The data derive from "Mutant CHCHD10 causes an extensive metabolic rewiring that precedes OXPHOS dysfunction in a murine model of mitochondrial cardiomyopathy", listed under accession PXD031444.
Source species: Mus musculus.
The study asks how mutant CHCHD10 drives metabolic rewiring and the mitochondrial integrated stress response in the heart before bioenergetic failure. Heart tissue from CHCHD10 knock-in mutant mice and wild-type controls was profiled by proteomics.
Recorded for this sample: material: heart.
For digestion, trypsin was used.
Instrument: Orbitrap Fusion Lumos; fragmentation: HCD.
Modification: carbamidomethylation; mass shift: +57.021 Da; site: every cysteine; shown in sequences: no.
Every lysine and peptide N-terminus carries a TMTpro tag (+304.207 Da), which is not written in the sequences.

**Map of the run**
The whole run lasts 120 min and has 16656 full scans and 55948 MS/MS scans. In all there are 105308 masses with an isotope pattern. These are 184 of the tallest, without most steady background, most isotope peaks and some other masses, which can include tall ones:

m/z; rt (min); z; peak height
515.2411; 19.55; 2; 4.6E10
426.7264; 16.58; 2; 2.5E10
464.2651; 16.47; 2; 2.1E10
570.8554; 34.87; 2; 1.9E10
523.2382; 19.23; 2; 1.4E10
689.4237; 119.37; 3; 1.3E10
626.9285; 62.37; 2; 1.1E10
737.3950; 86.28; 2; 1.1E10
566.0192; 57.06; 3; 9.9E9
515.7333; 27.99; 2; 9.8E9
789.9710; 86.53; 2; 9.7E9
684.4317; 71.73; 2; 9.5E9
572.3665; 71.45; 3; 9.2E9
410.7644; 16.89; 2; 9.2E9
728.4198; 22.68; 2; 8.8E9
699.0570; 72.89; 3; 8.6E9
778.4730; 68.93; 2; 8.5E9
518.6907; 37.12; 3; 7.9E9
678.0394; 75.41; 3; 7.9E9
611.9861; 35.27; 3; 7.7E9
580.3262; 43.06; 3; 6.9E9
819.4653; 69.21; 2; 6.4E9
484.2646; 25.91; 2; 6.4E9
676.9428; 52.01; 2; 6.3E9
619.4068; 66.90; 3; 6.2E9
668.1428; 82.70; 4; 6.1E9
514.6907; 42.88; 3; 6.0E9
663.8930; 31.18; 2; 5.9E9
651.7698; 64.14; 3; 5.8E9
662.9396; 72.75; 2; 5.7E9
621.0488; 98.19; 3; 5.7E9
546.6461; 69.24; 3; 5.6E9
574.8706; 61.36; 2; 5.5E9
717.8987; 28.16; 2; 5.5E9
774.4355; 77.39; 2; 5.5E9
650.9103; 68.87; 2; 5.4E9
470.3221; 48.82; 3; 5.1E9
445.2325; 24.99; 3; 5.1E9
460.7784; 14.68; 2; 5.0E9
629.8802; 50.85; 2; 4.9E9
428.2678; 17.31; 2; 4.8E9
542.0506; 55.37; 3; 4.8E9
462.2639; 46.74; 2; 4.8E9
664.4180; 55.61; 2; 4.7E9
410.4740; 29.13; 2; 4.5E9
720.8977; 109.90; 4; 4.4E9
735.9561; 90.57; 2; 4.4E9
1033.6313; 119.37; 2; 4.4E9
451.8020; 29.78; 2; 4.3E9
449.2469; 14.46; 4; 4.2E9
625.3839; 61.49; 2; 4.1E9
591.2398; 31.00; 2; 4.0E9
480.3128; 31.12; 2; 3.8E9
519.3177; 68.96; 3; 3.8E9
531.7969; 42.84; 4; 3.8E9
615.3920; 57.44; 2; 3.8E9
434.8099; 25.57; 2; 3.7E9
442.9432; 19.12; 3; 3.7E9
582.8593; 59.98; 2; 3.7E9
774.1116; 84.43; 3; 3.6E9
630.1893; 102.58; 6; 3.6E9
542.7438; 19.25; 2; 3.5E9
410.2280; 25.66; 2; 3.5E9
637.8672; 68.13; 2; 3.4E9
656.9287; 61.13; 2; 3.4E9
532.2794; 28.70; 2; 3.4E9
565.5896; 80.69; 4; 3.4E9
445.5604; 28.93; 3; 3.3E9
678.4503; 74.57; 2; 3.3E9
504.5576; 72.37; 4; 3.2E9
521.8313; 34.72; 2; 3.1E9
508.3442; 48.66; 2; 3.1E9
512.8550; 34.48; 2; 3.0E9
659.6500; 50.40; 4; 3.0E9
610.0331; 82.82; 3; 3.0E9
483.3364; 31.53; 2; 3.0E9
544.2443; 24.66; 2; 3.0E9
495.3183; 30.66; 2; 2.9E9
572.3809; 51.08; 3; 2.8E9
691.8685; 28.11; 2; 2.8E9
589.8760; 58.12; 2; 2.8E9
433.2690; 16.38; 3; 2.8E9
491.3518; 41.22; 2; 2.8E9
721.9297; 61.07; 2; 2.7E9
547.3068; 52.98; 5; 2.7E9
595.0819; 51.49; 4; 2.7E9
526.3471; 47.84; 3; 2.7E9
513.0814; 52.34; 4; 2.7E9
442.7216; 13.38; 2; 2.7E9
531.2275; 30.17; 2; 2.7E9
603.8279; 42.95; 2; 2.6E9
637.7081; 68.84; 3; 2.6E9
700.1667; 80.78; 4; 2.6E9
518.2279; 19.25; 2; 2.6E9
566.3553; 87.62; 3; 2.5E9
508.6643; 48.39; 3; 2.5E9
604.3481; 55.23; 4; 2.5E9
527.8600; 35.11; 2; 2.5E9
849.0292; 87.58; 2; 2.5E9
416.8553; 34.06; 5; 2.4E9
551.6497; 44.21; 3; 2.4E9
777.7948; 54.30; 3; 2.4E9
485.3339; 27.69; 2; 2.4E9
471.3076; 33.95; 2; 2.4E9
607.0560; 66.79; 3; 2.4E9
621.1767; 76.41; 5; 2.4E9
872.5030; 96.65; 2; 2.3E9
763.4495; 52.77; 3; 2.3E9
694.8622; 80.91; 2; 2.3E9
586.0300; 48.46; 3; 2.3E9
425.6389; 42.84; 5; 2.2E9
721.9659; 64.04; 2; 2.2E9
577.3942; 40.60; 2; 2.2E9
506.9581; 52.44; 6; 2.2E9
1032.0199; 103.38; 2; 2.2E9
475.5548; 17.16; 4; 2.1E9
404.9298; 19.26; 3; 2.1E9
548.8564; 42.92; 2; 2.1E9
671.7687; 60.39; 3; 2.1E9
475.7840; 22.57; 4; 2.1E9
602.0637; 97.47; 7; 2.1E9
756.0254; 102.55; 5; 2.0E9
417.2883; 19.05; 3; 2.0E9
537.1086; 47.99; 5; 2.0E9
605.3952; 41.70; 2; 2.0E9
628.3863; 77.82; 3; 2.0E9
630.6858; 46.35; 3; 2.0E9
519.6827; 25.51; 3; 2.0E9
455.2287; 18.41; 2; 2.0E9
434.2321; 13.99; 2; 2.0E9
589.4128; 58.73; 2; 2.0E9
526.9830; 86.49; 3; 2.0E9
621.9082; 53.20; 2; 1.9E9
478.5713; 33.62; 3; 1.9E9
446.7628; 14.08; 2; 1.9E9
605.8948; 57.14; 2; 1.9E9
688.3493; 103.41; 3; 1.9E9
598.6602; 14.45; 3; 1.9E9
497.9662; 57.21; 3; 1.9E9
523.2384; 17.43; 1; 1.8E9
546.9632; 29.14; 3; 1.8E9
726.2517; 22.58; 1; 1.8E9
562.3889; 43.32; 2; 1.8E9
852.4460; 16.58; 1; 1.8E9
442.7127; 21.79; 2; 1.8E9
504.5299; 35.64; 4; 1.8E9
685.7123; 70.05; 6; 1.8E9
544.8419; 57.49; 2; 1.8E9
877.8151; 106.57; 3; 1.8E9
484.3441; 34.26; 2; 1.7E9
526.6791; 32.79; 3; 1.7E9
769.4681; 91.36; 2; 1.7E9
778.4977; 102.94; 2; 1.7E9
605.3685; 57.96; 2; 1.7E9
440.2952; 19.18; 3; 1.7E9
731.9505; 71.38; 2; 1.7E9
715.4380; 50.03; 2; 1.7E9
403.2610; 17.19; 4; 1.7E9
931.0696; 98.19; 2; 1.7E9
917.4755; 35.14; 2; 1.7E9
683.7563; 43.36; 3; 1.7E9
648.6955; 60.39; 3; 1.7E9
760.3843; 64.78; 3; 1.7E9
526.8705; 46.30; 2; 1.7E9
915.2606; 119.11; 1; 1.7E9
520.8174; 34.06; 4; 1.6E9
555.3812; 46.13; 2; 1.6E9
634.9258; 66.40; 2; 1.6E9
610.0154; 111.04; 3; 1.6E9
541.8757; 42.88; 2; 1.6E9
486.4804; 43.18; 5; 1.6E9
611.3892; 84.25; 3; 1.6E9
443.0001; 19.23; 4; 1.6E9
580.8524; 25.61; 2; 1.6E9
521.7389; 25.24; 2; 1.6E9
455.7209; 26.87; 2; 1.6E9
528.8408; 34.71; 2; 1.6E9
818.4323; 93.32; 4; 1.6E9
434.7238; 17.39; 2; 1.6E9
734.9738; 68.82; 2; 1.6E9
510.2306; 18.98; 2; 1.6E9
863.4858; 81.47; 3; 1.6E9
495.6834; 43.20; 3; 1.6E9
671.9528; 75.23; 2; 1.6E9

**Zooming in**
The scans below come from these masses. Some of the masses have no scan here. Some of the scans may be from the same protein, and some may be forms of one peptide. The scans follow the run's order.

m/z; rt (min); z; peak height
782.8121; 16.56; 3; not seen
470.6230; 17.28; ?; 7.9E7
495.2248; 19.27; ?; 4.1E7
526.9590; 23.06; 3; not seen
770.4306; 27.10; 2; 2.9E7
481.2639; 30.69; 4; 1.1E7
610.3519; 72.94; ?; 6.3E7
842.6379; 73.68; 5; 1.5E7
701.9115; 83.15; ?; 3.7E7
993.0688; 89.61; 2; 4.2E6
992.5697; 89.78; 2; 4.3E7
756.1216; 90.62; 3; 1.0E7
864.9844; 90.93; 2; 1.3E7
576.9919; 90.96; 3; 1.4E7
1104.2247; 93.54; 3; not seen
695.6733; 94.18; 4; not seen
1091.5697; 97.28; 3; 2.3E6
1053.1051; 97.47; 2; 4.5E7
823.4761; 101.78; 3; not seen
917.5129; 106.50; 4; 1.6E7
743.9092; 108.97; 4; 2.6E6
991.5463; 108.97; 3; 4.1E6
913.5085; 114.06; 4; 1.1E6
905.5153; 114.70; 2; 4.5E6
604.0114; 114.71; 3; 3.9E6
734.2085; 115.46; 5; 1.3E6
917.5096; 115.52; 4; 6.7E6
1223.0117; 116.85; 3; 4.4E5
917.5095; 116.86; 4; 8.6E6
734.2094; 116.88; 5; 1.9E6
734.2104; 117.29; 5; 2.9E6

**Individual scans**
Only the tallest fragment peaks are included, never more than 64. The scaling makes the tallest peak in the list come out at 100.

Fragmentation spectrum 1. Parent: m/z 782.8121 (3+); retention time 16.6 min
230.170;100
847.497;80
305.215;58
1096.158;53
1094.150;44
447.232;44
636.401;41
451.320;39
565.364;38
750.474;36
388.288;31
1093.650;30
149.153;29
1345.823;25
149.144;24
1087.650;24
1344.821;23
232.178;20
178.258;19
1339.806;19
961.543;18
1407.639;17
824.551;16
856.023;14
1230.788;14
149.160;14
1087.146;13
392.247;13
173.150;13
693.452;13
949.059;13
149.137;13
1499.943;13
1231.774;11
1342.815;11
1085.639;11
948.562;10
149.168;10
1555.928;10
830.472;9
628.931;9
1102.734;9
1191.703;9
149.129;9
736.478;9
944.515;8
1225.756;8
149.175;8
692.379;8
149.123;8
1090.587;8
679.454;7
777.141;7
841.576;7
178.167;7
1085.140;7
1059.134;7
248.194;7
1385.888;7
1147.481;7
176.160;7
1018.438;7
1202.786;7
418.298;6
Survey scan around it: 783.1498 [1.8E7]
Potential peptides:
* SKKENPNANK 99%
Ions assigned: 451.320 [y1]; 565.364 [y2]; 636.401 [y3]; 847.497 [y5]; 961.543 [y6]; 1090.587 [y7]; 392.247 [b1]; 824.551 [b2]; 628.931 [b3++]; 1385.888 [b4]; 693.452 [b4++]; 1499.943 [b5]; 750.474 [b5++]; 856.023 [b7++]; 948.562 [b9++]; 830.472 [y5-NH3]; 944.515 [y6-NH3]; 777.141 [parent-NH3+++]; 305.215 [tag ion]; 949.059 [b9++ iso1]

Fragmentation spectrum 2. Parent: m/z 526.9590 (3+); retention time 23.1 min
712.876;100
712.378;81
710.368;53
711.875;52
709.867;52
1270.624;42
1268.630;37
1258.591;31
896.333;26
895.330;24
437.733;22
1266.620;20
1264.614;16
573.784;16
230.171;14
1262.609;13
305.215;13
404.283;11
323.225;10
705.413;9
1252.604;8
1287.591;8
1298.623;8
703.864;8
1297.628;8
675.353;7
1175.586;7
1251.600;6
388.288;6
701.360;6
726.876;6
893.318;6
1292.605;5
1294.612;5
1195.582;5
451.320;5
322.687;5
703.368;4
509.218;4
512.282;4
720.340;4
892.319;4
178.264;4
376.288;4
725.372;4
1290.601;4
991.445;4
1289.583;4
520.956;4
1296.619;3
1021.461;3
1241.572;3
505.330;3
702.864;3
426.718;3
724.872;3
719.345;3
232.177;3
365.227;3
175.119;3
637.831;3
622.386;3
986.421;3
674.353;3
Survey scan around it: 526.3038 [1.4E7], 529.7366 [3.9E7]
Potential peptides: unassigned

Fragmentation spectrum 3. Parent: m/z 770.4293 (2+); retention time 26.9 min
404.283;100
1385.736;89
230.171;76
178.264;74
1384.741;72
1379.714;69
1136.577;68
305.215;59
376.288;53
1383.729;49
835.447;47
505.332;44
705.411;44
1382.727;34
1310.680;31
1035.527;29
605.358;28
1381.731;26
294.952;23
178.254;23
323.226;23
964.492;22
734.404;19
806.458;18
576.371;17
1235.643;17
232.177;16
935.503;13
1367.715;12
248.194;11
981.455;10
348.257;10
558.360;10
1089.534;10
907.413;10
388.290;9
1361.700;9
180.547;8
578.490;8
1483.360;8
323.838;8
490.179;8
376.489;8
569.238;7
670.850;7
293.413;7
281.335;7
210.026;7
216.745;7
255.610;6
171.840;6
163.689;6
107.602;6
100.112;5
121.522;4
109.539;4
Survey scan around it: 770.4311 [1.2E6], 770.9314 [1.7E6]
Potential peptides:
* VTAETEN[Ammonia-loss]GK 75%
Ions assigned: 605.358 [y3]; 734.404 [y4]; 835.447 [y5]; 964.492 [y6]; 1035.527 [y7]; 1136.577 [y8]; 404.283 [b1]; 505.332 [b2]; 576.371 [b3]; 705.411 [b4]; 806.458 [b5]; 935.503 [b6]; 1089.534 [b8]; 558.360 [b3-H2O]; 376.288 [a1]; 305.215 [tag ion]

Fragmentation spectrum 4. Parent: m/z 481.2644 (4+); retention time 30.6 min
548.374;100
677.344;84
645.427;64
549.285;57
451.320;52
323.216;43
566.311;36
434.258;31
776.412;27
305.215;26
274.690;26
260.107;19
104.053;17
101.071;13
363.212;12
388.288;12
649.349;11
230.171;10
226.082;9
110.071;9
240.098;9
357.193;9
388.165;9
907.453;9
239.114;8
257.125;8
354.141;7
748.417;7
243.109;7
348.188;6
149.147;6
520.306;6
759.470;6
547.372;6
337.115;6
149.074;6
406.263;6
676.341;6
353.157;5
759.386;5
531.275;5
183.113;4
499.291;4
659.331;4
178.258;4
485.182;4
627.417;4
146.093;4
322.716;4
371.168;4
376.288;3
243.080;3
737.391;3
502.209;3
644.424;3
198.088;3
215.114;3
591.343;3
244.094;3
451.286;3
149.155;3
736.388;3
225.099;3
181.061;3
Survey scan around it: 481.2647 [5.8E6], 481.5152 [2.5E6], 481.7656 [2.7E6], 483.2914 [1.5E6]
Potential peptides:
* EDQVMQQNPPK 99%
Ions assigned: 451.320 [y1]; 548.374 [y2]; 274.690 [y2++]; 645.427 [y3]; 323.216 [y3++]; 759.470 [y4]; 434.258 [b1]; 549.285 [b2]; 677.344 [b3]; 776.412 [b4]; 907.453 [b5]; 627.417 [y3-H2O]; 736.388 [y10-NH3++]; 531.275 [b2-H2O]; 659.331 [b3-H2O]; 759.386 [b4-NH3]; 406.263 [a1]; 649.349 [a3]; 748.417 [a4]; 215.114 [int(QN-CO)]; 243.109 [int(QN)]; 244.094 [int(DQ)]; 257.125 [int(QQ)]; 260.107 [int(MQ)]; 371.168 [int(QQN)]; 388.165 [int(MQQ)]; 502.209 [int(MQQN)]; 101.071 [imm. Q]; 104.053 [imm. M]; 305.215 [tag ion]

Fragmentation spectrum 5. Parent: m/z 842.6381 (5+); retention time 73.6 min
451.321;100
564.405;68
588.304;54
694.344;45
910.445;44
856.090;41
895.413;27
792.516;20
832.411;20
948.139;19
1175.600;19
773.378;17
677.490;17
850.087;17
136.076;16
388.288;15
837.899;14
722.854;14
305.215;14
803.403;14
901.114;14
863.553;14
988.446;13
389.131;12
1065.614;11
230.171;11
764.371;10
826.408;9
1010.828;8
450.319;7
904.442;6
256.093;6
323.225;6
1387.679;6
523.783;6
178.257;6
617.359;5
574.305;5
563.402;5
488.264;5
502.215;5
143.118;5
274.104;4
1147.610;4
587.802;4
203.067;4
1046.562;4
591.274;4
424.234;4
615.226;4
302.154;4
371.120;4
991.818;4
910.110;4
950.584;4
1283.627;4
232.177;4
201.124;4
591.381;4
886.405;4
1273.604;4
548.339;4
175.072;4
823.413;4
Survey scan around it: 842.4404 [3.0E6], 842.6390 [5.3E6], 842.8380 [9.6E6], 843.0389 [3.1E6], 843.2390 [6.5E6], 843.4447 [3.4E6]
Potential peptides:
* QREEQAEPDGTEVADKAGYLM[Oxidation]GLNSAEMLK 55%
* QREEQAEPDGTEVADKAGYLMGLNSAEM[Oxidation]LK 35%
The fragments leave the site open.
Ions assigned (first sequence): 451.321 [y1]; 564.405 [y2]; 424.234 [b4++]; 488.264 [b5++]; 1046.562 [b6]; 523.783 [b6++]; 1175.600 [b7]; 588.304 [b7++]; 1387.679 [b9]; 694.344 [b9++]; 722.854 [b10++]; 773.378 [b11++]; 837.899 [b12++]; 764.371 [b11-H2O++]; 1147.610 [a7]; 256.093 [int(DGT-H2O)]; 274.104 [int(DGT)]; 548.339 [int(DK)]; 136.076 [imm. Y]; 305.215 [tag ion]

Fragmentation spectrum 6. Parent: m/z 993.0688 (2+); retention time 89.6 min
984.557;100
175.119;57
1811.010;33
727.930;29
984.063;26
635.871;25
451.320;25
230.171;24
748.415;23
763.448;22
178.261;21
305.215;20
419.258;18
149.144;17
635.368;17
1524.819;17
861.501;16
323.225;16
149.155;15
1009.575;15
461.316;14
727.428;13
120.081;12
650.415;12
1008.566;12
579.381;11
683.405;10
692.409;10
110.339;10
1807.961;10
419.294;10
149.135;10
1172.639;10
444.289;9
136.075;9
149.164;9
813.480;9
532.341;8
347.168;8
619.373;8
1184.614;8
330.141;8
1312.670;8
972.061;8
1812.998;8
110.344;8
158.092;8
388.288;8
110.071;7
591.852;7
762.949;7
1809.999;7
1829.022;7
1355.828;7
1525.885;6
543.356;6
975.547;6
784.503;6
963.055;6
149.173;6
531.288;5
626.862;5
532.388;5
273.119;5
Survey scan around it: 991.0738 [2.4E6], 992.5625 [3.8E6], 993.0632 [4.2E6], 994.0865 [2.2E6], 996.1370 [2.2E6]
Potential peptides: no reliable match

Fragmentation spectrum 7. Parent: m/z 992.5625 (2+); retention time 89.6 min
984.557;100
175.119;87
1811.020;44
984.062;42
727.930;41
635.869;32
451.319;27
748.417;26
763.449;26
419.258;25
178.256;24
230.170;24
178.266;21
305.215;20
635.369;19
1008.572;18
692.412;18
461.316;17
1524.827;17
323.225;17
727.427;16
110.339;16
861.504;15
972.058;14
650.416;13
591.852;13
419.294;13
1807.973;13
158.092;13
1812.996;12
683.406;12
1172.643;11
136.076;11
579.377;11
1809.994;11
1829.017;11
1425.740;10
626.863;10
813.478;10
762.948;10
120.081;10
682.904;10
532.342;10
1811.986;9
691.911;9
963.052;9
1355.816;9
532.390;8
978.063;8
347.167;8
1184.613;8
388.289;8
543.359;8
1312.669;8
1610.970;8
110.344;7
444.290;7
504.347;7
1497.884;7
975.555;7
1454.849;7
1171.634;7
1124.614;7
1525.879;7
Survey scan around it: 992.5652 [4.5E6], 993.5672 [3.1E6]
Potential peptides:
* NISELFYYAQK 90%
* RVIQYFASIAAIGDR 5%
More than one peptide fits the precursor and some of the fragments.
Ions assigned (first sequence): 451.319 [y1]; 579.377 [y2]; 650.416 [y3]; 813.478 [y4]; 419.258 [b1]; 532.342 [b2]; 748.417 [b4]; 861.504 [b5]; 1008.572 [b6]; 1171.634 [b7]; 504.347 [a2]; 120.081 [imm. F]; 136.076 [imm. Y]; 305.215 [tag ion]

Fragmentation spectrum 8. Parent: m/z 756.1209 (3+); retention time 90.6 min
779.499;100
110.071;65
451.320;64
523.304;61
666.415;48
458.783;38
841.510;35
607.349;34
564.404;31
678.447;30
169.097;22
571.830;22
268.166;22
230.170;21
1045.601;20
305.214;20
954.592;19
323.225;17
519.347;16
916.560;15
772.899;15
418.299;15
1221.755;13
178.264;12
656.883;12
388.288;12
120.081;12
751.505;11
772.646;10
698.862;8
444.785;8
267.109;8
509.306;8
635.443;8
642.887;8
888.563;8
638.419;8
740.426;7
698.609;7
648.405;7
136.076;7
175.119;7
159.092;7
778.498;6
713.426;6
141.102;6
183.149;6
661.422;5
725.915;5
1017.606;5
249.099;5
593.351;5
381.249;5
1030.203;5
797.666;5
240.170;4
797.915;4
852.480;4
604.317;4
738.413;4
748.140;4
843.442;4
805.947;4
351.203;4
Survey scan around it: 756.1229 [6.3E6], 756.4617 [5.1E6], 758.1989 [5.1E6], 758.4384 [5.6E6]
Potential peptides:
* LTFLHEPAVLYNLK 99%
Ions assigned: 451.320 [y1]; 564.404 [y2]; 678.447 [y3]; 841.510 [y4]; 954.592 [y5]; 1221.755 [y8]; 418.299 [b1]; 519.347 [b2]; 666.415 [b3]; 779.499 [b4]; 916.560 [b5]; 458.783 [b5++]; 1045.601 [b6]; 523.304 [b6++]; 571.830 [b7++]; 607.349 [b8++]; 656.883 [b9++]; 713.426 [b10++]; 661.422 [y3-NH3]; 648.405 [b3-H2O]; 638.419 [a3]; 751.505 [a4]; 888.563 [a5]; 1017.606 [a6]; 141.102 [int(PA-CO)]; 169.097 [int(PA)]; 249.099 [int(HE-H2O)]; 267.109 [int(HE)]; 268.166 [int(PAV)]; 381.249 [int(PAVL)]; 110.071 [imm. H]; 120.081 [imm. F]; 136.076 [imm. Y]; 305.214 [tag ion]

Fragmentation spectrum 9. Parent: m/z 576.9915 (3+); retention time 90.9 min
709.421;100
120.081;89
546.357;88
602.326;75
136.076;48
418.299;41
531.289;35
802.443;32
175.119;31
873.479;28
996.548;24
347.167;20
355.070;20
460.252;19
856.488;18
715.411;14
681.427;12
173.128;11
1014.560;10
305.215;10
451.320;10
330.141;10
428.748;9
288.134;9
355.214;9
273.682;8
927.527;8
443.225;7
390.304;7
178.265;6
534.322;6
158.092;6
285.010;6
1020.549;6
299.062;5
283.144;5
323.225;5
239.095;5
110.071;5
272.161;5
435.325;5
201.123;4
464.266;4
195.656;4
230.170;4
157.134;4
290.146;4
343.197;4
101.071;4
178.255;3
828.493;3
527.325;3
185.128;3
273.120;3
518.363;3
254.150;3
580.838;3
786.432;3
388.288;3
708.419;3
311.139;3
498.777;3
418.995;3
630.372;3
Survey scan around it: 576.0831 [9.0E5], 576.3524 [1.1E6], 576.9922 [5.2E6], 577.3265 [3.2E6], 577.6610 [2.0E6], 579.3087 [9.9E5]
Potential peptides:
* IQYFASIAAIGDR 99%
Ions assigned: 175.119 [y1]; 290.146 [y2]; 347.167 [y3]; 460.252 [y4]; 531.289 [y5]; 602.326 [y6]; 715.411 [y7]; 802.443 [y8]; 873.479 [y9]; 1020.549 [y10]; 418.299 [b1]; 546.357 [b2]; 709.421 [b3]; 856.488 [b4]; 927.527 [b5]; 1014.560 [b6]; 158.092 [y1-NH3]; 273.120 [y2-NH3]; 330.141 [y3-NH3]; 443.225 [y4-NH3]; 996.548 [b6-H2O]; 390.304 [a1]; 518.363 [a2]; 681.427 [a3]; 828.493 [a4]; 157.134 [int(IA-CO)]; 173.128 [int(SI-CO)]; 185.128 [int(IA)]; 201.123 [int(SI)]; 254.150 [int(ASI-H2O)]; 272.161 [int(ASI)]; 283.144 [int(YF-CO)]; 311.139 [int(YF)]; 343.197 [int(ASIA)]; 101.071 [imm. Q]; 120.081 [imm. F]; 136.076 [imm. Y]; 305.215 [tag ion]

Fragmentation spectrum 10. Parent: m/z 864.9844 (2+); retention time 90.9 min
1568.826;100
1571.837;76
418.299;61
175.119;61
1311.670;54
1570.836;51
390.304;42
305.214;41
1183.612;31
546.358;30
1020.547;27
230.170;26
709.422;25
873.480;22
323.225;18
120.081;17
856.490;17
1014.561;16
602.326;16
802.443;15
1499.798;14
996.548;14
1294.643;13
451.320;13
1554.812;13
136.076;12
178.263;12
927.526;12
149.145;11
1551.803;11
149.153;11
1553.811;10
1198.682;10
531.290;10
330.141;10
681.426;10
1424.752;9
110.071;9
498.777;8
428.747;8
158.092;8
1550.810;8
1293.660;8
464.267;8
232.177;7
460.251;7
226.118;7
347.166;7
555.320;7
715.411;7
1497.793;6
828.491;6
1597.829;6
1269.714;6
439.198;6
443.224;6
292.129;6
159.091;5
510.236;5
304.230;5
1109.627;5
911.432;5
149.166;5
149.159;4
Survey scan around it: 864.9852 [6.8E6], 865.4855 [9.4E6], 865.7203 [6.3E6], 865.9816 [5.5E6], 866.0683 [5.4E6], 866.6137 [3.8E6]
The same neutral mass as scan 9, in a different charge state and at about the same time. Shared peaks include that scan's y3, y4, y5, y6, y7, y8, y9 and y10.
Potential peptides:
* IQYFASIAAIGDR 99%
Ions assigned: 175.119 [y1]; 347.166 [y3]; 460.251 [y4]; 531.290 [y5]; 602.326 [y6]; 715.411 [y7]; 802.443 [y8]; 873.480 [y9]; 1020.547 [y10]; 1183.612 [y11]; 1311.670 [y12]; 418.299 [b1]; 546.358 [b2]; 709.422 [b3]; 856.490 [b4]; 927.526 [b5]; 1014.561 [b6]; 1198.682 [b8]; 1269.714 [b9]; 158.092 [y1-NH3]; 330.141 [y3-NH3]; 443.224 [y4-NH3]; 1293.660 [y12-H2O]; 1294.643 [y12-NH3]; 996.548 [b6-H2O]; 1109.627 [b7-H2O]; 390.304 [a1]; 681.426 [a3]; 828.491 [a4]; 292.129 [int(QY)]; 439.198 [int(QYF)]; 510.236 [int(QYFA)]; 120.081 [imm. F]; 136.076 [imm. Y]; 305.214 [tag ion]

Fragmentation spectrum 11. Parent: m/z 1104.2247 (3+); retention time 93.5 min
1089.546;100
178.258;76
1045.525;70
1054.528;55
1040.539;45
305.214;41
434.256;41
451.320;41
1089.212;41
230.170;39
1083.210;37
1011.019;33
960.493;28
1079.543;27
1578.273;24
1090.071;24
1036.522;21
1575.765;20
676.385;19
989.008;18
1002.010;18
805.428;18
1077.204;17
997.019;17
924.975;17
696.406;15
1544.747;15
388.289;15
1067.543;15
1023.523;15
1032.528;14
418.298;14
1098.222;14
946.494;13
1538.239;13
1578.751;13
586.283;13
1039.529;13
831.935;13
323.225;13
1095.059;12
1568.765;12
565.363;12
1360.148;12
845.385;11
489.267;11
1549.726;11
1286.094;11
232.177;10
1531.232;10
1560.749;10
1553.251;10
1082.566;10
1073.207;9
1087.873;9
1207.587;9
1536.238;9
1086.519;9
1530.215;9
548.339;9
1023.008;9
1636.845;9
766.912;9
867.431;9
Potential peptides:
* ELEEISERLEEASGATSAQIEM[Oxidation]NK with a sodium ion in place of a proton (+21.982 Da); the site is not settled 40%
Ions assigned: 451.320 [y1]; 565.363 [y2]; 434.256 [b1]; 676.385 [b3]; 805.428 [b4]; 766.912 [b10++]; 548.339 [y2-NH3]; 1098.222 [parent-H2O+++]; 305.214 [tag ion]

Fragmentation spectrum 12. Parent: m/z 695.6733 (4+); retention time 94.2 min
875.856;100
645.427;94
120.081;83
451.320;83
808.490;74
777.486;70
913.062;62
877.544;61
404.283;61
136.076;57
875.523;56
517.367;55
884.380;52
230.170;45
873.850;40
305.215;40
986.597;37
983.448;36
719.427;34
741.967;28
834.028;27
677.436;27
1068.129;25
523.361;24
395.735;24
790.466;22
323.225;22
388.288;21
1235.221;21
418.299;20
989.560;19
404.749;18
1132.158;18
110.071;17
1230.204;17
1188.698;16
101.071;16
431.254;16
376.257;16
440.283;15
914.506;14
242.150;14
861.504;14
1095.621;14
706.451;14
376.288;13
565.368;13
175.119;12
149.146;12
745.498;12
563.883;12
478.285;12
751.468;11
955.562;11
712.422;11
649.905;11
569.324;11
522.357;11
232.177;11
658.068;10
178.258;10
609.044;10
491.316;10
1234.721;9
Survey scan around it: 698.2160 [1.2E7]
Potential peptides:
* VIQYFASIAAIGDRSKK 99%
Ions assigned: 451.320 [y1]; 563.883 [y4++]; 376.257 [y4+++]; 649.905 [y6++]; 706.451 [y7++]; 741.967 [y8++]; 777.486 [y9++]; 834.028 [y10++]; 877.544 [y11++]; 913.062 [y12++]; 609.044 [y12+++]; 986.597 [y13++]; 658.068 [y13+++]; 1068.129 [y14++]; 712.422 [y14+++]; 1132.158 [y15++]; 1188.698 [y16++]; 404.283 [b1]; 517.367 [b2]; 645.427 [b3]; 808.490 [b4]; 955.562 [b5]; 1095.621 [b7-H2O]; 376.288 [a1]; 242.150 [int(IQ)]; 101.071 [imm. Q]; 120.081 [imm. F]; 136.076 [imm. Y]; 305.215 [tag ion]

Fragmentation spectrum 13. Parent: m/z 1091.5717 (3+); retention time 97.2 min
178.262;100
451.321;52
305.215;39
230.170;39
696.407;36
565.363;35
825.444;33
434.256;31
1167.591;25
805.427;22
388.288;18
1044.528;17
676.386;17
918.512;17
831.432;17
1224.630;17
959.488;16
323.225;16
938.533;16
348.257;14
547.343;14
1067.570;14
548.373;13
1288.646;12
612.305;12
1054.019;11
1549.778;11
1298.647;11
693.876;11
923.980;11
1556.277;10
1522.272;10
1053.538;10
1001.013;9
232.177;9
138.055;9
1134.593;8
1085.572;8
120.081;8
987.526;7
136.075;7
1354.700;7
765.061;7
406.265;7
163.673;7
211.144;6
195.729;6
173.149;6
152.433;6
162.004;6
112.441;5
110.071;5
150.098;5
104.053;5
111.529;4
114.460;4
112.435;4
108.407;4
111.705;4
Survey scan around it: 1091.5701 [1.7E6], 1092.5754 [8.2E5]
Potential peptides:
* ELEEISERLEEASGATSAQIEMNK 99%
Ions assigned: 451.321 [y1]; 565.363 [y2]; 696.407 [y3]; 825.444 [y4]; 938.533 [y5]; 434.256 [b1]; 547.343 [b2]; 676.386 [b3]; 805.427 [b4]; 918.512 [b5]; 1134.593 [b7]; 831.432 [b11++]; 1224.630 [b20++]; 987.526 [b6-H2O]; 693.876 [b9-NH3++]; 406.265 [a1]; 1085.572 [parent-H2O+++]; 104.053 [imm. M]; 305.215 [tag ion]

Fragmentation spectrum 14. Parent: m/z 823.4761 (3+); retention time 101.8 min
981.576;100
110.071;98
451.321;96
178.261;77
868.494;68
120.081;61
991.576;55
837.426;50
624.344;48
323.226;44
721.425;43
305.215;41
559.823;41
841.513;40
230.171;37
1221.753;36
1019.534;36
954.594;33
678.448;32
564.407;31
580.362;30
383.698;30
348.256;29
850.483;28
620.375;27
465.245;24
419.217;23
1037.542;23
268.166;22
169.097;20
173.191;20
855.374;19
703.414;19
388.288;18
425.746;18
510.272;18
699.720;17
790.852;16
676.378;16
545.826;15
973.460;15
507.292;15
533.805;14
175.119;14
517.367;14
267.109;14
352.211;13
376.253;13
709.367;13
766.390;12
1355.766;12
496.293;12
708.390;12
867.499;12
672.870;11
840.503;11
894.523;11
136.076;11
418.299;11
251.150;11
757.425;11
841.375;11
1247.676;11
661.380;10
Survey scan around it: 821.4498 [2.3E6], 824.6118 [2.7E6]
Against scan 8, the neutral mass is about 202.07 Da heavier. Recurring here: scan 8's y1, y2, y3, y4, y5 and y8. Shifted by that mass, divided by the ion's charge: that scan's b1 to 620.375 (b3 here), b2 to 721.425 (b4 here), b3 to 868.494 (b5 here), b4 to 981.576 (b6 here), b5++ to 559.823 (b7++ here).
Potential peptides:
* AMLTFLHEPAVLYNLK 99%
Ions assigned: 451.321 [y1]; 564.407 [y2]; 678.448 [y3]; 841.513 [y4]; 954.594 [y5]; 1221.753 [y8]; 376.253 [b1]; 507.292 [b2]; 620.375 [b3]; 721.425 [b4]; 868.494 [b5]; 981.576 [b6]; 559.823 [b7++]; 1247.676 [b8]; 624.344 [b8++]; 672.870 [b9++]; 708.390 [b10++]; 703.414 [b4-H2O]; 850.483 [b5-H2O]; 348.256 [a1]; 840.503 [a5]; 169.097 [int(PA)]; 251.150 [int(LH)]; 267.109 [int(HE)]; 268.166 [int(PAV)]; 110.071 [imm. H]; 120.081 [imm. F]; 136.076 [imm. Y]; 305.215 [tag ion]

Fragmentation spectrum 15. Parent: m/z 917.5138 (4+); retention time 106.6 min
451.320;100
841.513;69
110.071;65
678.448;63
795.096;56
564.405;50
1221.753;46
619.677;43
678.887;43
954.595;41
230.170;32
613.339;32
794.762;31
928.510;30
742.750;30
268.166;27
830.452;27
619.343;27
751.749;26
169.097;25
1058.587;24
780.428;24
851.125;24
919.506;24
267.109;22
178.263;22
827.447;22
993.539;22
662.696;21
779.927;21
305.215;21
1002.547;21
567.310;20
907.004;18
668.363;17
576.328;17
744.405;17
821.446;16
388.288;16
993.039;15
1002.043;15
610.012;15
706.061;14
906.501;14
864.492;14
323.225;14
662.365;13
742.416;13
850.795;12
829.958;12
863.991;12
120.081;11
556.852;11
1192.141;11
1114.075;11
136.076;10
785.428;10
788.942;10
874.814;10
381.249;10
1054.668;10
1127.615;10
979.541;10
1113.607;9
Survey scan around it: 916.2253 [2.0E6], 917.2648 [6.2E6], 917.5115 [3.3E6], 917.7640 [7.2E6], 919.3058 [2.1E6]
Compared with scan 14, the neutral mass is about 1198.62 Da heavier. Recurring here: scan 14's y1, y2, y3, y4, y5 and y8.
Potential peptides:
* FDKIEDMAM[Oxidation]LTFLHEPAVLYNLK 98%
Ions assigned: 451.320 [y1]; 564.405 [y2]; 678.448 [y3]; 841.513 [y4]; 954.595 [y5]; 1221.753 [y8]; 567.310 [b2]; 556.852 [b4++]; 678.887 [b6++]; 744.405 [b7++]; 779.927 [b8++]; 268.166 [int(PAV)]; 381.249 [int(PAVL)]; 110.071 [imm. H]; 120.081 [imm. F]; 136.076 [imm. Y]; 305.215 [tag ion]; 780.428 [b8++ iso1]

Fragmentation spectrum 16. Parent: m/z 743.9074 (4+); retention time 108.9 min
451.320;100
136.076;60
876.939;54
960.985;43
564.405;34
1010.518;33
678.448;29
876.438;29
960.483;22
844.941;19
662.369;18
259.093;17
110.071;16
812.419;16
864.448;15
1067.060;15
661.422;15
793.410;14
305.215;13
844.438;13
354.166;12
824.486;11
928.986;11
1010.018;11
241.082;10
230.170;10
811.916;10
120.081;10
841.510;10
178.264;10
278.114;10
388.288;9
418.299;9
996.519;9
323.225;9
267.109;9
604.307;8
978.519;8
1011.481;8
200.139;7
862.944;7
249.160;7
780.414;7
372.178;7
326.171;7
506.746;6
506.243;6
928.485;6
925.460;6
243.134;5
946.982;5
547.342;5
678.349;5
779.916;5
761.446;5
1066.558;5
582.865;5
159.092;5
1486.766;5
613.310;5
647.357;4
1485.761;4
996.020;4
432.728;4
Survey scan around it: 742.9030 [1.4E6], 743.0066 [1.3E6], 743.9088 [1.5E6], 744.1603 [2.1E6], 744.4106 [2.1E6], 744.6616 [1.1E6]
Against scan 15, the neutral mass is about 694.43 Da lighter. Shared peaks include scan 15's y1, y2, y3 and y4.
Potential peptides:
* IEDMAM[Oxidation]LTFLHEPAVLYNLK 99%
Ions assigned: 451.320 [y1]; 564.405 [y2]; 678.448 [y3]; 841.510 [y4]; 418.299 [b1]; 547.342 [b2]; 662.369 [b3]; 793.410 [b4]; 864.448 [b5]; 1011.481 [b6]; 1485.761 [b10]; 811.916 [b11++]; 876.438 [b12++]; 960.483 [b14++]; 1010.018 [b15++]; 1066.558 [b16++]; 661.422 [y3-NH3]; 824.486 [y4-NH3]; 267.109 [int(HE)]; 278.114 [int(YN)]; 110.071 [imm. H]; 120.081 [imm. F]; 136.076 [imm. Y]; 305.215 [tag ion]; 812.419 [b11++ iso1]; 876.939 [b12++ iso1]; 960.985 [b14++ iso1]; 1486.766 [b10 iso1]

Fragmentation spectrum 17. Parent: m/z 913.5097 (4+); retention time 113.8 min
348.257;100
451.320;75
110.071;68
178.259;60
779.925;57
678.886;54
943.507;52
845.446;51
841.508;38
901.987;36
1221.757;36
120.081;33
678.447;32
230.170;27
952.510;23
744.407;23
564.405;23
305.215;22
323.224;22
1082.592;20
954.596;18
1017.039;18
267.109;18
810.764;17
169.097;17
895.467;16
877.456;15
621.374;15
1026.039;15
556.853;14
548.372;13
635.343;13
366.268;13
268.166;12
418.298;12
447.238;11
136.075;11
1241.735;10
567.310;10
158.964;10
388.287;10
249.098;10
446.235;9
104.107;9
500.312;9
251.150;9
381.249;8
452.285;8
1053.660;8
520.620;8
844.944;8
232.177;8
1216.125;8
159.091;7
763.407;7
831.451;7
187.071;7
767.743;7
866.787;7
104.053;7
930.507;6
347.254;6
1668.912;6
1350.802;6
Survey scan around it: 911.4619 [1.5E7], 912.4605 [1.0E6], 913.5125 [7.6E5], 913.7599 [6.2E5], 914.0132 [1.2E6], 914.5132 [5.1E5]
Compared with scan 15, this peptide measures about 16.02 Da lighter. Recurring here: that scan's b7++, b8++, y1, y2, y3, y4, y5 and y8.
Potential peptides:
* FDKIEDMAMLTFLHEPAVLYNLK 99%
Ions assigned: 451.320 [y1]; 564.405 [y2]; 678.447 [y3]; 841.508 [y4]; 954.596 [y5]; 1053.660 [y6]; 1221.757 [y8]; 1350.802 [y9]; 452.285 [b1]; 567.310 [b2]; 500.312 [b3++]; 556.853 [b4++]; 1241.735 [b5]; 621.374 [b5++]; 678.886 [b6++]; 744.407 [b7++]; 779.925 [b8++]; 845.446 [b9++]; 901.987 [b10++]; 952.510 [b11++]; 1026.039 [b12++]; 1082.592 [b13++]; 767.743 [b14+++]; 810.764 [b15+++]; 866.787 [b17+++]; 943.507 [b11-H2O++]; 1017.039 [b12-H2O++]; 169.097 [int(PA)]; 249.098 [int(HE-H2O)]; 251.150 [int(LH)]; 267.109 [int(HE)]; 268.166 [int(PAV)]; 381.249 [int(PAVL)]; 104.053 [imm. M]; 110.071 [imm. H]; 120.081 [imm. F]; 136.075 [imm. Y]; 305.215 [tag ion]

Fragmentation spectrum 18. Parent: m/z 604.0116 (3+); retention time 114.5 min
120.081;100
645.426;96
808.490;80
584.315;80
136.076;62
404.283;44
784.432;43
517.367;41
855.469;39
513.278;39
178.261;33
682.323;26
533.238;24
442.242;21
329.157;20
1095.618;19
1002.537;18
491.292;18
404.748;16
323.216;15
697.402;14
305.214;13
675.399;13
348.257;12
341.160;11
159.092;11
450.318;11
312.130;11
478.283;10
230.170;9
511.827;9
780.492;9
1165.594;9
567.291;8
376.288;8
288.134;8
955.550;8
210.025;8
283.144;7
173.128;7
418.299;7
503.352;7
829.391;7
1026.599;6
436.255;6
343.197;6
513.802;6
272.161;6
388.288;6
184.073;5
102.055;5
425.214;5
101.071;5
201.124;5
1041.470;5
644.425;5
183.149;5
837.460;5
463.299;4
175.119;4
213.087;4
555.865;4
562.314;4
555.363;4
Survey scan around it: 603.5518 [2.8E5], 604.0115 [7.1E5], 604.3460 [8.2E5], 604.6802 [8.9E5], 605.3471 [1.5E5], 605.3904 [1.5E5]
Relative to scan 12, this peptide measures about 969.65 Da lighter. The peaks in common include that scan's b1, b2, b3, b4 and b5.
Potential peptides:
* VIQYFASIAAIGD[Dehydrated]R 85%
Ions assigned: 175.119 [y1]; 329.157 [y3]; 442.242 [y4]; 513.278 [y5]; 584.315 [y6]; 697.402 [y7]; 784.432 [y8]; 855.469 [y9]; 1002.537 [y10]; 1165.594 [y11]; 404.283 [b1]; 517.367 [b2]; 645.426 [b3]; 808.490 [b4]; 955.550 [b5]; 1026.599 [b6]; 312.130 [y3-NH3]; 425.214 [y4-NH3]; 567.291 [y6-NH3]; 837.460 [y9-H2O]; 1095.618 [b7-H2O]; 376.288 [a1]; 780.492 [a4]; 173.128 [int(SI-CO)]; 201.124 [int(SI)]; 272.161 [int(ASI)]; 343.197 [int(ASIA)]; 101.071 [imm. Q]; 120.081 [imm. F]; 136.076 [imm. Y]; 305.214 [tag ion]

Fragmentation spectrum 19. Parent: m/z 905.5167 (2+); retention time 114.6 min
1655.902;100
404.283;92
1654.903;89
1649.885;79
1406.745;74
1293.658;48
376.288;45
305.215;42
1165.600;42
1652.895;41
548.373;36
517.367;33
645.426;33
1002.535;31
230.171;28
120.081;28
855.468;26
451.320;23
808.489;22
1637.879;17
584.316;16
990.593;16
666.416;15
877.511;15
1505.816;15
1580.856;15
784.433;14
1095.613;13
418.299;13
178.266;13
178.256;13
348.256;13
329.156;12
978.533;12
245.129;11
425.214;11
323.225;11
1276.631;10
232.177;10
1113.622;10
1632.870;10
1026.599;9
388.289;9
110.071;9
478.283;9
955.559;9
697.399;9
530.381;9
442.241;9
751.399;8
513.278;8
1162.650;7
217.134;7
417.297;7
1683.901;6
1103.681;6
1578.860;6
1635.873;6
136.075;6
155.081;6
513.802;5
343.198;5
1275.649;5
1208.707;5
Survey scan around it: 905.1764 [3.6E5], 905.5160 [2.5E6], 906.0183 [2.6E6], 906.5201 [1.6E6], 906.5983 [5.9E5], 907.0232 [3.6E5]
The same neutral mass as scan 18, in a different charge state and at about the same time. Recurring here: scan 18's y4, y5, y6, y7, y8, y9, y10 and y11.
Potential peptides:
* VIQYFASIAAIGD[Dehydrated]R 85%
Ions assigned: 329.156 [y3]; 442.241 [y4]; 513.278 [y5]; 584.316 [y6]; 697.399 [y7]; 784.433 [y8]; 855.468 [y9]; 1002.535 [y10]; 1165.600 [y11]; 1293.658 [y12]; 1406.745 [y13]; 404.283 [b1]; 517.367 [b2]; 645.426 [b3]; 808.489 [b4]; 955.559 [b5]; 1026.599 [b6]; 1113.622 [b7]; 425.214 [y4-NH3]; 1275.649 [y12-H2O]; 1276.631 [y12-NH3]; 1095.613 [b7-H2O]; 1208.707 [b8-H2O]; 376.288 [a1]; 343.198 [int(ASIA)]; 120.081 [imm. F]; 136.075 [imm. Y]; 305.215 [tag ion]

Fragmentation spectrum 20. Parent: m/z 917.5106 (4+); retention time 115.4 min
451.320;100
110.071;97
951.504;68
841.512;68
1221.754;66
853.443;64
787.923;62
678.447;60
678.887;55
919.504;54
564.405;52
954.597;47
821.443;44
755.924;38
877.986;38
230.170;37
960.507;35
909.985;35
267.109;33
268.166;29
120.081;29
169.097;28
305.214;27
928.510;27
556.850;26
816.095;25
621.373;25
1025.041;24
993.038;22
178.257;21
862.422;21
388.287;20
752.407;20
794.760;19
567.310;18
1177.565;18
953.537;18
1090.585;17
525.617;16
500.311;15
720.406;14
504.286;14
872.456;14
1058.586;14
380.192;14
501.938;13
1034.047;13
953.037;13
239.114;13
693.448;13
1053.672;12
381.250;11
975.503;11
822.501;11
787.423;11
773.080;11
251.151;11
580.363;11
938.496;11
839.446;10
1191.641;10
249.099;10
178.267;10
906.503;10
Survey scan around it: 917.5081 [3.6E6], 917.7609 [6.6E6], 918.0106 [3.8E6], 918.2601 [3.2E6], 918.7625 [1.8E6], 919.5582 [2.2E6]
Same precursor as scan 15, but 9 min later. A modification may sit on another residue here, which would move the fragments between the two sites. The peaks in common include scan 15's b4++, b6++, y1, y2, y3, y4, y5 and y8.
Potential peptides:
* FDKIEDM[Oxidation]AMLTFLHEPAVLYNLK 99%
Ions assigned: 451.320 [y1]; 564.405 [y2]; 678.447 [y3]; 841.512 [y4]; 954.597 [y5]; 1053.672 [y6]; 1221.754 [y8]; 567.310 [b2]; 500.311 [b3++]; 556.850 [b4++]; 621.373 [b5++]; 678.887 [b6++]; 752.407 [b7++]; 787.923 [b8++]; 853.443 [b9++]; 909.985 [b10++]; 960.507 [b11++]; 1034.047 [b12++]; 1090.585 [b13++]; 773.080 [b14+++]; 816.095 [b15+++]; 951.504 [b11-H2O++]; 1025.041 [b12-H2O++]; 169.097 [int(PA)]; 239.114 [int(HE-CO)]; 249.099 [int(HE-H2O)]; 251.151 [int(LH)]; 267.109 [int(HE)]; 268.166 [int(PAV)]; 380.192 [int(LHE)]; 381.250 [int(PAVL)]; 504.286 [int(LYNL)]; 110.071 [imm. H]; 120.081 [imm. F]; 305.214 [tag ion]

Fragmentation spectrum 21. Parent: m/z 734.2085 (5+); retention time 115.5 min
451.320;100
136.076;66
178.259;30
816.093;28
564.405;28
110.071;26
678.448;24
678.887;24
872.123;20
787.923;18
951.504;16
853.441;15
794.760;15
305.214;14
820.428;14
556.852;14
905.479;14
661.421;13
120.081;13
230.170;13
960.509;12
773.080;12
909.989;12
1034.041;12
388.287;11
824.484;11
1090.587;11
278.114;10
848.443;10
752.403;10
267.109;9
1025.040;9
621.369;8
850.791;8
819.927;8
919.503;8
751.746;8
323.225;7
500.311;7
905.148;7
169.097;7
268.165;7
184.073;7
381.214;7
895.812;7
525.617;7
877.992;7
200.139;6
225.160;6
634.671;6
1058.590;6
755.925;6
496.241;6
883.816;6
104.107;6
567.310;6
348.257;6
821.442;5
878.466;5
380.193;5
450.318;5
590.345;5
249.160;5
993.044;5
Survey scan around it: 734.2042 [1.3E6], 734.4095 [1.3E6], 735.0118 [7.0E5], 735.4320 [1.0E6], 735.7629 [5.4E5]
Same neutral mass as scan 20, in a different charge state and at about the same time. Shared peaks include that scan's b11++, b12++, b13++, b14+++, b15+++, y1, y2 and y3.
Potential peptides:
* FDKIEDM[Oxidation]AMLTFLHEPAVLYNLK 98%
Ions assigned: 451.320 [y1]; 564.405 [y2]; 678.448 [y3]; 567.310 [b2]; 500.311 [b3++]; 556.852 [b4++]; 621.369 [b5++]; 678.887 [b6++]; 752.403 [b7++]; 787.923 [b8++]; 853.441 [b9++]; 909.989 [b10++]; 960.509 [b11++]; 1034.041 [b12++]; 1090.587 [b13++]; 773.080 [b14+++]; 816.093 [b15+++]; 848.443 [b16+++]; 872.123 [b17+++]; 905.148 [b18+++]; 661.421 [y3-NH3]; 824.484 [y4-NH3]; 951.504 [b11-H2O++]; 1025.040 [b12-H2O++]; 169.097 [int(PA)]; 267.109 [int(HE)]; 268.165 [int(PAV)]; 278.114 [int(YN)]; 380.193 [int(LHE)]; 110.071 [imm. H]; 120.081 [imm. F]; 136.076 [imm. Y]; 305.214 [tag ion]; 905.479 [b18+++ iso1]

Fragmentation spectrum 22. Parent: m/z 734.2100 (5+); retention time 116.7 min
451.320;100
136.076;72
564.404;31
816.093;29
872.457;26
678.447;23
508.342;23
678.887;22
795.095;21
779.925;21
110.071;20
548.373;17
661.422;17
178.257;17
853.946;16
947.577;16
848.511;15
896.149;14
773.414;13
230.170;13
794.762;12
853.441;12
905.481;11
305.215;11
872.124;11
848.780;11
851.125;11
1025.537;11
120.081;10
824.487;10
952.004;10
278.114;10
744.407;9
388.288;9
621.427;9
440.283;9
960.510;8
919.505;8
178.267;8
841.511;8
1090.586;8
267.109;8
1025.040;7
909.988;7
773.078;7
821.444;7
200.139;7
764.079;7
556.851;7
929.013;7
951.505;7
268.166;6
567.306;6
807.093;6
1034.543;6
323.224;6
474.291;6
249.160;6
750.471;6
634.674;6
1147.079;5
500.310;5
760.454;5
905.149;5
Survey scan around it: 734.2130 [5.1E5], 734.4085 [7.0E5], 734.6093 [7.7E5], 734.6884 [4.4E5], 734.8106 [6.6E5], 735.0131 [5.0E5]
Same neutral mass as scan 20, at another charge. A modification may sit on another residue here, which would move the fragments between the two sites. Shared peaks include that scan's b11++, b13++, b14+++, b15+++, y1, y2, y3 and y4.
Potential peptides:
* FDKIEDMAM[Oxidation]LTFLHEPAVLYNLK 98%
Ions assigned: 451.320 [y1]; 564.404 [y2]; 678.447 [y3]; 841.511 [y4]; 567.306 [b2]; 500.310 [b3++]; 556.851 [b4++]; 678.887 [b6++]; 744.407 [b7++]; 779.925 [b8++]; 853.441 [b9++]; 909.988 [b10++]; 960.510 [b11++]; 1090.586 [b13++]; 773.078 [b14+++]; 816.093 [b15+++]; 872.124 [b17+++]; 905.149 [b18+++]; 661.422 [y3-NH3]; 824.487 [y4-NH3]; 951.505 [b11-H2O++]; 952.004 [b11-NH3++]; 1025.040 [b12-H2O++]; 1025.537 [b12-NH3++]; 267.109 [int(HE)]; 268.166 [int(PAV)]; 278.114 [int(YN)]; 110.071 [imm. H]; 120.081 [imm. F]; 136.076 [imm. Y]; 305.215 [tag ion]; 773.414 [b14+++ iso1]; 853.946 [b9++ iso1]; 872.457 [b17+++ iso1]; 905.481 [b18+++ iso1]

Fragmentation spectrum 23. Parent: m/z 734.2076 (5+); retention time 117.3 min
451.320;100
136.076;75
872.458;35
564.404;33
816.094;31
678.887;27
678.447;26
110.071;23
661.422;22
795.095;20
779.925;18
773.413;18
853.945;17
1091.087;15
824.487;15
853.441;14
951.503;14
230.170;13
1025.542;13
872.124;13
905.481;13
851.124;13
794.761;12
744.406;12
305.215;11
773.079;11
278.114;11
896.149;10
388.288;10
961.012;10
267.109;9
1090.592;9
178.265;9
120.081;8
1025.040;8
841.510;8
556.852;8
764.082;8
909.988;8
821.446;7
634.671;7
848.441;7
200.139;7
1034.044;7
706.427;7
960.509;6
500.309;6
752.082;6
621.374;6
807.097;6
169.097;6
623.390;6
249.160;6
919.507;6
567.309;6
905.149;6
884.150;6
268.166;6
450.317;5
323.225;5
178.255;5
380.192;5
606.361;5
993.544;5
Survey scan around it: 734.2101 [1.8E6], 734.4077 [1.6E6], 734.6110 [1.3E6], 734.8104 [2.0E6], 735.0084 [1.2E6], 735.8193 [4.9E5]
Same precursor as scan 21, but 2 min later. A modification may sit on another residue here, which would move the fragments between the two sites. Shared peaks include scan 21's b14+++, b15+++, b16+++, b17+++, b18+++, y1, y2 and y3.
Potential peptides:
* FDKIEDMAM[Oxidation]LTFLHEPAVLYNLK 98%
Ions assigned: 451.320 [y1]; 564.404 [y2]; 678.447 [y3]; 841.510 [y4]; 567.309 [b2]; 500.309 [b3++]; 556.852 [b4++]; 621.374 [b5++]; 678.887 [b6++]; 744.406 [b7++]; 779.925 [b8++]; 853.441 [b9++]; 909.988 [b10++]; 960.509 [b11++]; 1034.044 [b12++]; 1090.592 [b13++]; 773.079 [b14+++]; 816.094 [b15+++]; 848.441 [b16+++]; 872.124 [b17+++]; 905.149 [b18+++]; 661.422 [y3-NH3]; 824.487 [y4-NH3]; 951.503 [b11-H2O++]; 1025.040 [b12-H2O++]; 169.097 [int(PA)]; 267.109 [int(HE)]; 268.166 [int(PAV)]; 278.114 [int(YN)]; 380.192 [int(LHE)]; 110.071 [imm. H]; 120.081 [imm. F]; 136.076 [imm. Y]; 305.215 [tag ion]; 773.413 [b14+++ iso1]; 853.945 [b9++ iso1]; 872.458 [b17+++ iso1]; 905.481 [b18+++ iso1]; 961.012 [b11++ iso1]; 1025.542 [b12-H2O++ iso1]; 1091.087 [b13++ iso1]

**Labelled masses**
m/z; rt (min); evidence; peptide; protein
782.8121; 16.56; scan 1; SKKENPNANK; Myh6
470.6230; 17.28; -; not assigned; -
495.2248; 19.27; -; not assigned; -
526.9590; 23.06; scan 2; not assigned; -
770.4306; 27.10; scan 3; VTAETEN[Ammonia-loss]GK (uncertain); Myh6 (or a close relative), if the peptide is right
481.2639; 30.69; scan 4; EDQVMQQNPPK; Myh6 (or a close relative)
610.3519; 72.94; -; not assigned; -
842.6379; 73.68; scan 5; QREEQAEPDGTEVADKAGYLM[Oxidation]GLNSAEMLK (site uncertain); a variant or close relative of Myh6
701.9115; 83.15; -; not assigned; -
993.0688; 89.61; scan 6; not assigned; -
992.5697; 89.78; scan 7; NISELFYYAQK; -
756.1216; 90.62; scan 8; LTFLHEPAVLYNLK; Myh6 (or a close relative)
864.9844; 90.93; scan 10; IQYFASIAAIGDR; Myh6
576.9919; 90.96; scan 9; IQYFASIAAIGDR; Myh6
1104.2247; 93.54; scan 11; ELEEISERLEEASGATSAQIEM[Oxidation]NK plus a sodium ion in place of a proton (+21.982 Da), site not determined (only a guess); a variant or close relative of Myh6, if the peptide is right
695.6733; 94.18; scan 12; VIQYFASIAAIGDRSKK; Myh6
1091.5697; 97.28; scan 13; ELEEISERLEEASGATSAQIEMNK; a variant or close relative of Myh6
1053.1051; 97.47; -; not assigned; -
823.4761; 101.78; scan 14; AMLTFLHEPAVLYNLK; Myh6 (or a close relative)
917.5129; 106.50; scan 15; FDKIEDMAM[Oxidation]LTFLHEPAVLYNLK; Myh6 (or a close relative)
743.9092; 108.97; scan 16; IEDMAM[Oxidation]LTFLHEPAVLYNLK; Myh6 (or a close relative)
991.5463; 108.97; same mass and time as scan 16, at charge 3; IEDMAM[Oxidation]LTFLHEPAVLYNLK; Myh6 (or a close relative)
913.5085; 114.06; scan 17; FDKIEDMAMLTFLHEPAVLYNLK; Myh6 (or a close relative)
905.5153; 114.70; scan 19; VIQYFASIAAIGD[Dehydrated]R; Myh6
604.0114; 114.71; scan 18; VIQYFASIAAIGD[Dehydrated]R; Myh6
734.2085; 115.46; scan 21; FDKIEDM[Oxidation]AMLTFLHEPAVLYNLK; Myh6 (or a close relative)
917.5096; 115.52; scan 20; FDKIEDM[Oxidation]AMLTFLHEPAVLYNLK; Myh6 (or a close relative)
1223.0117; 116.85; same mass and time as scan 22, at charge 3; FDKIEDMAM[Oxidation]LTFLHEPAVLYNLK; Myh6 (or a close relative)
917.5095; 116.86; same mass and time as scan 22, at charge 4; FDKIEDMAM[Oxidation]LTFLHEPAVLYNLK; Myh6 (or a close relative)
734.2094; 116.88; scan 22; FDKIEDMAM[Oxidation]LTFLHEPAVLYNLK; Myh6 (or a close relative)
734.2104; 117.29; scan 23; FDKIEDMAM[Oxidation]LTFLHEPAVLYNLK; Myh6 (or a close relative)

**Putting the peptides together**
- Scans 1, 4, 5, 8, 9, 10, 12, 13, 14, 15, 16, 17, 18, 19, 20, 21, 22 and 23: 11 peptides of Myosin-6 (Myh6, Q02566) or of its close relatives. Scans 3 and 11 may belong here too.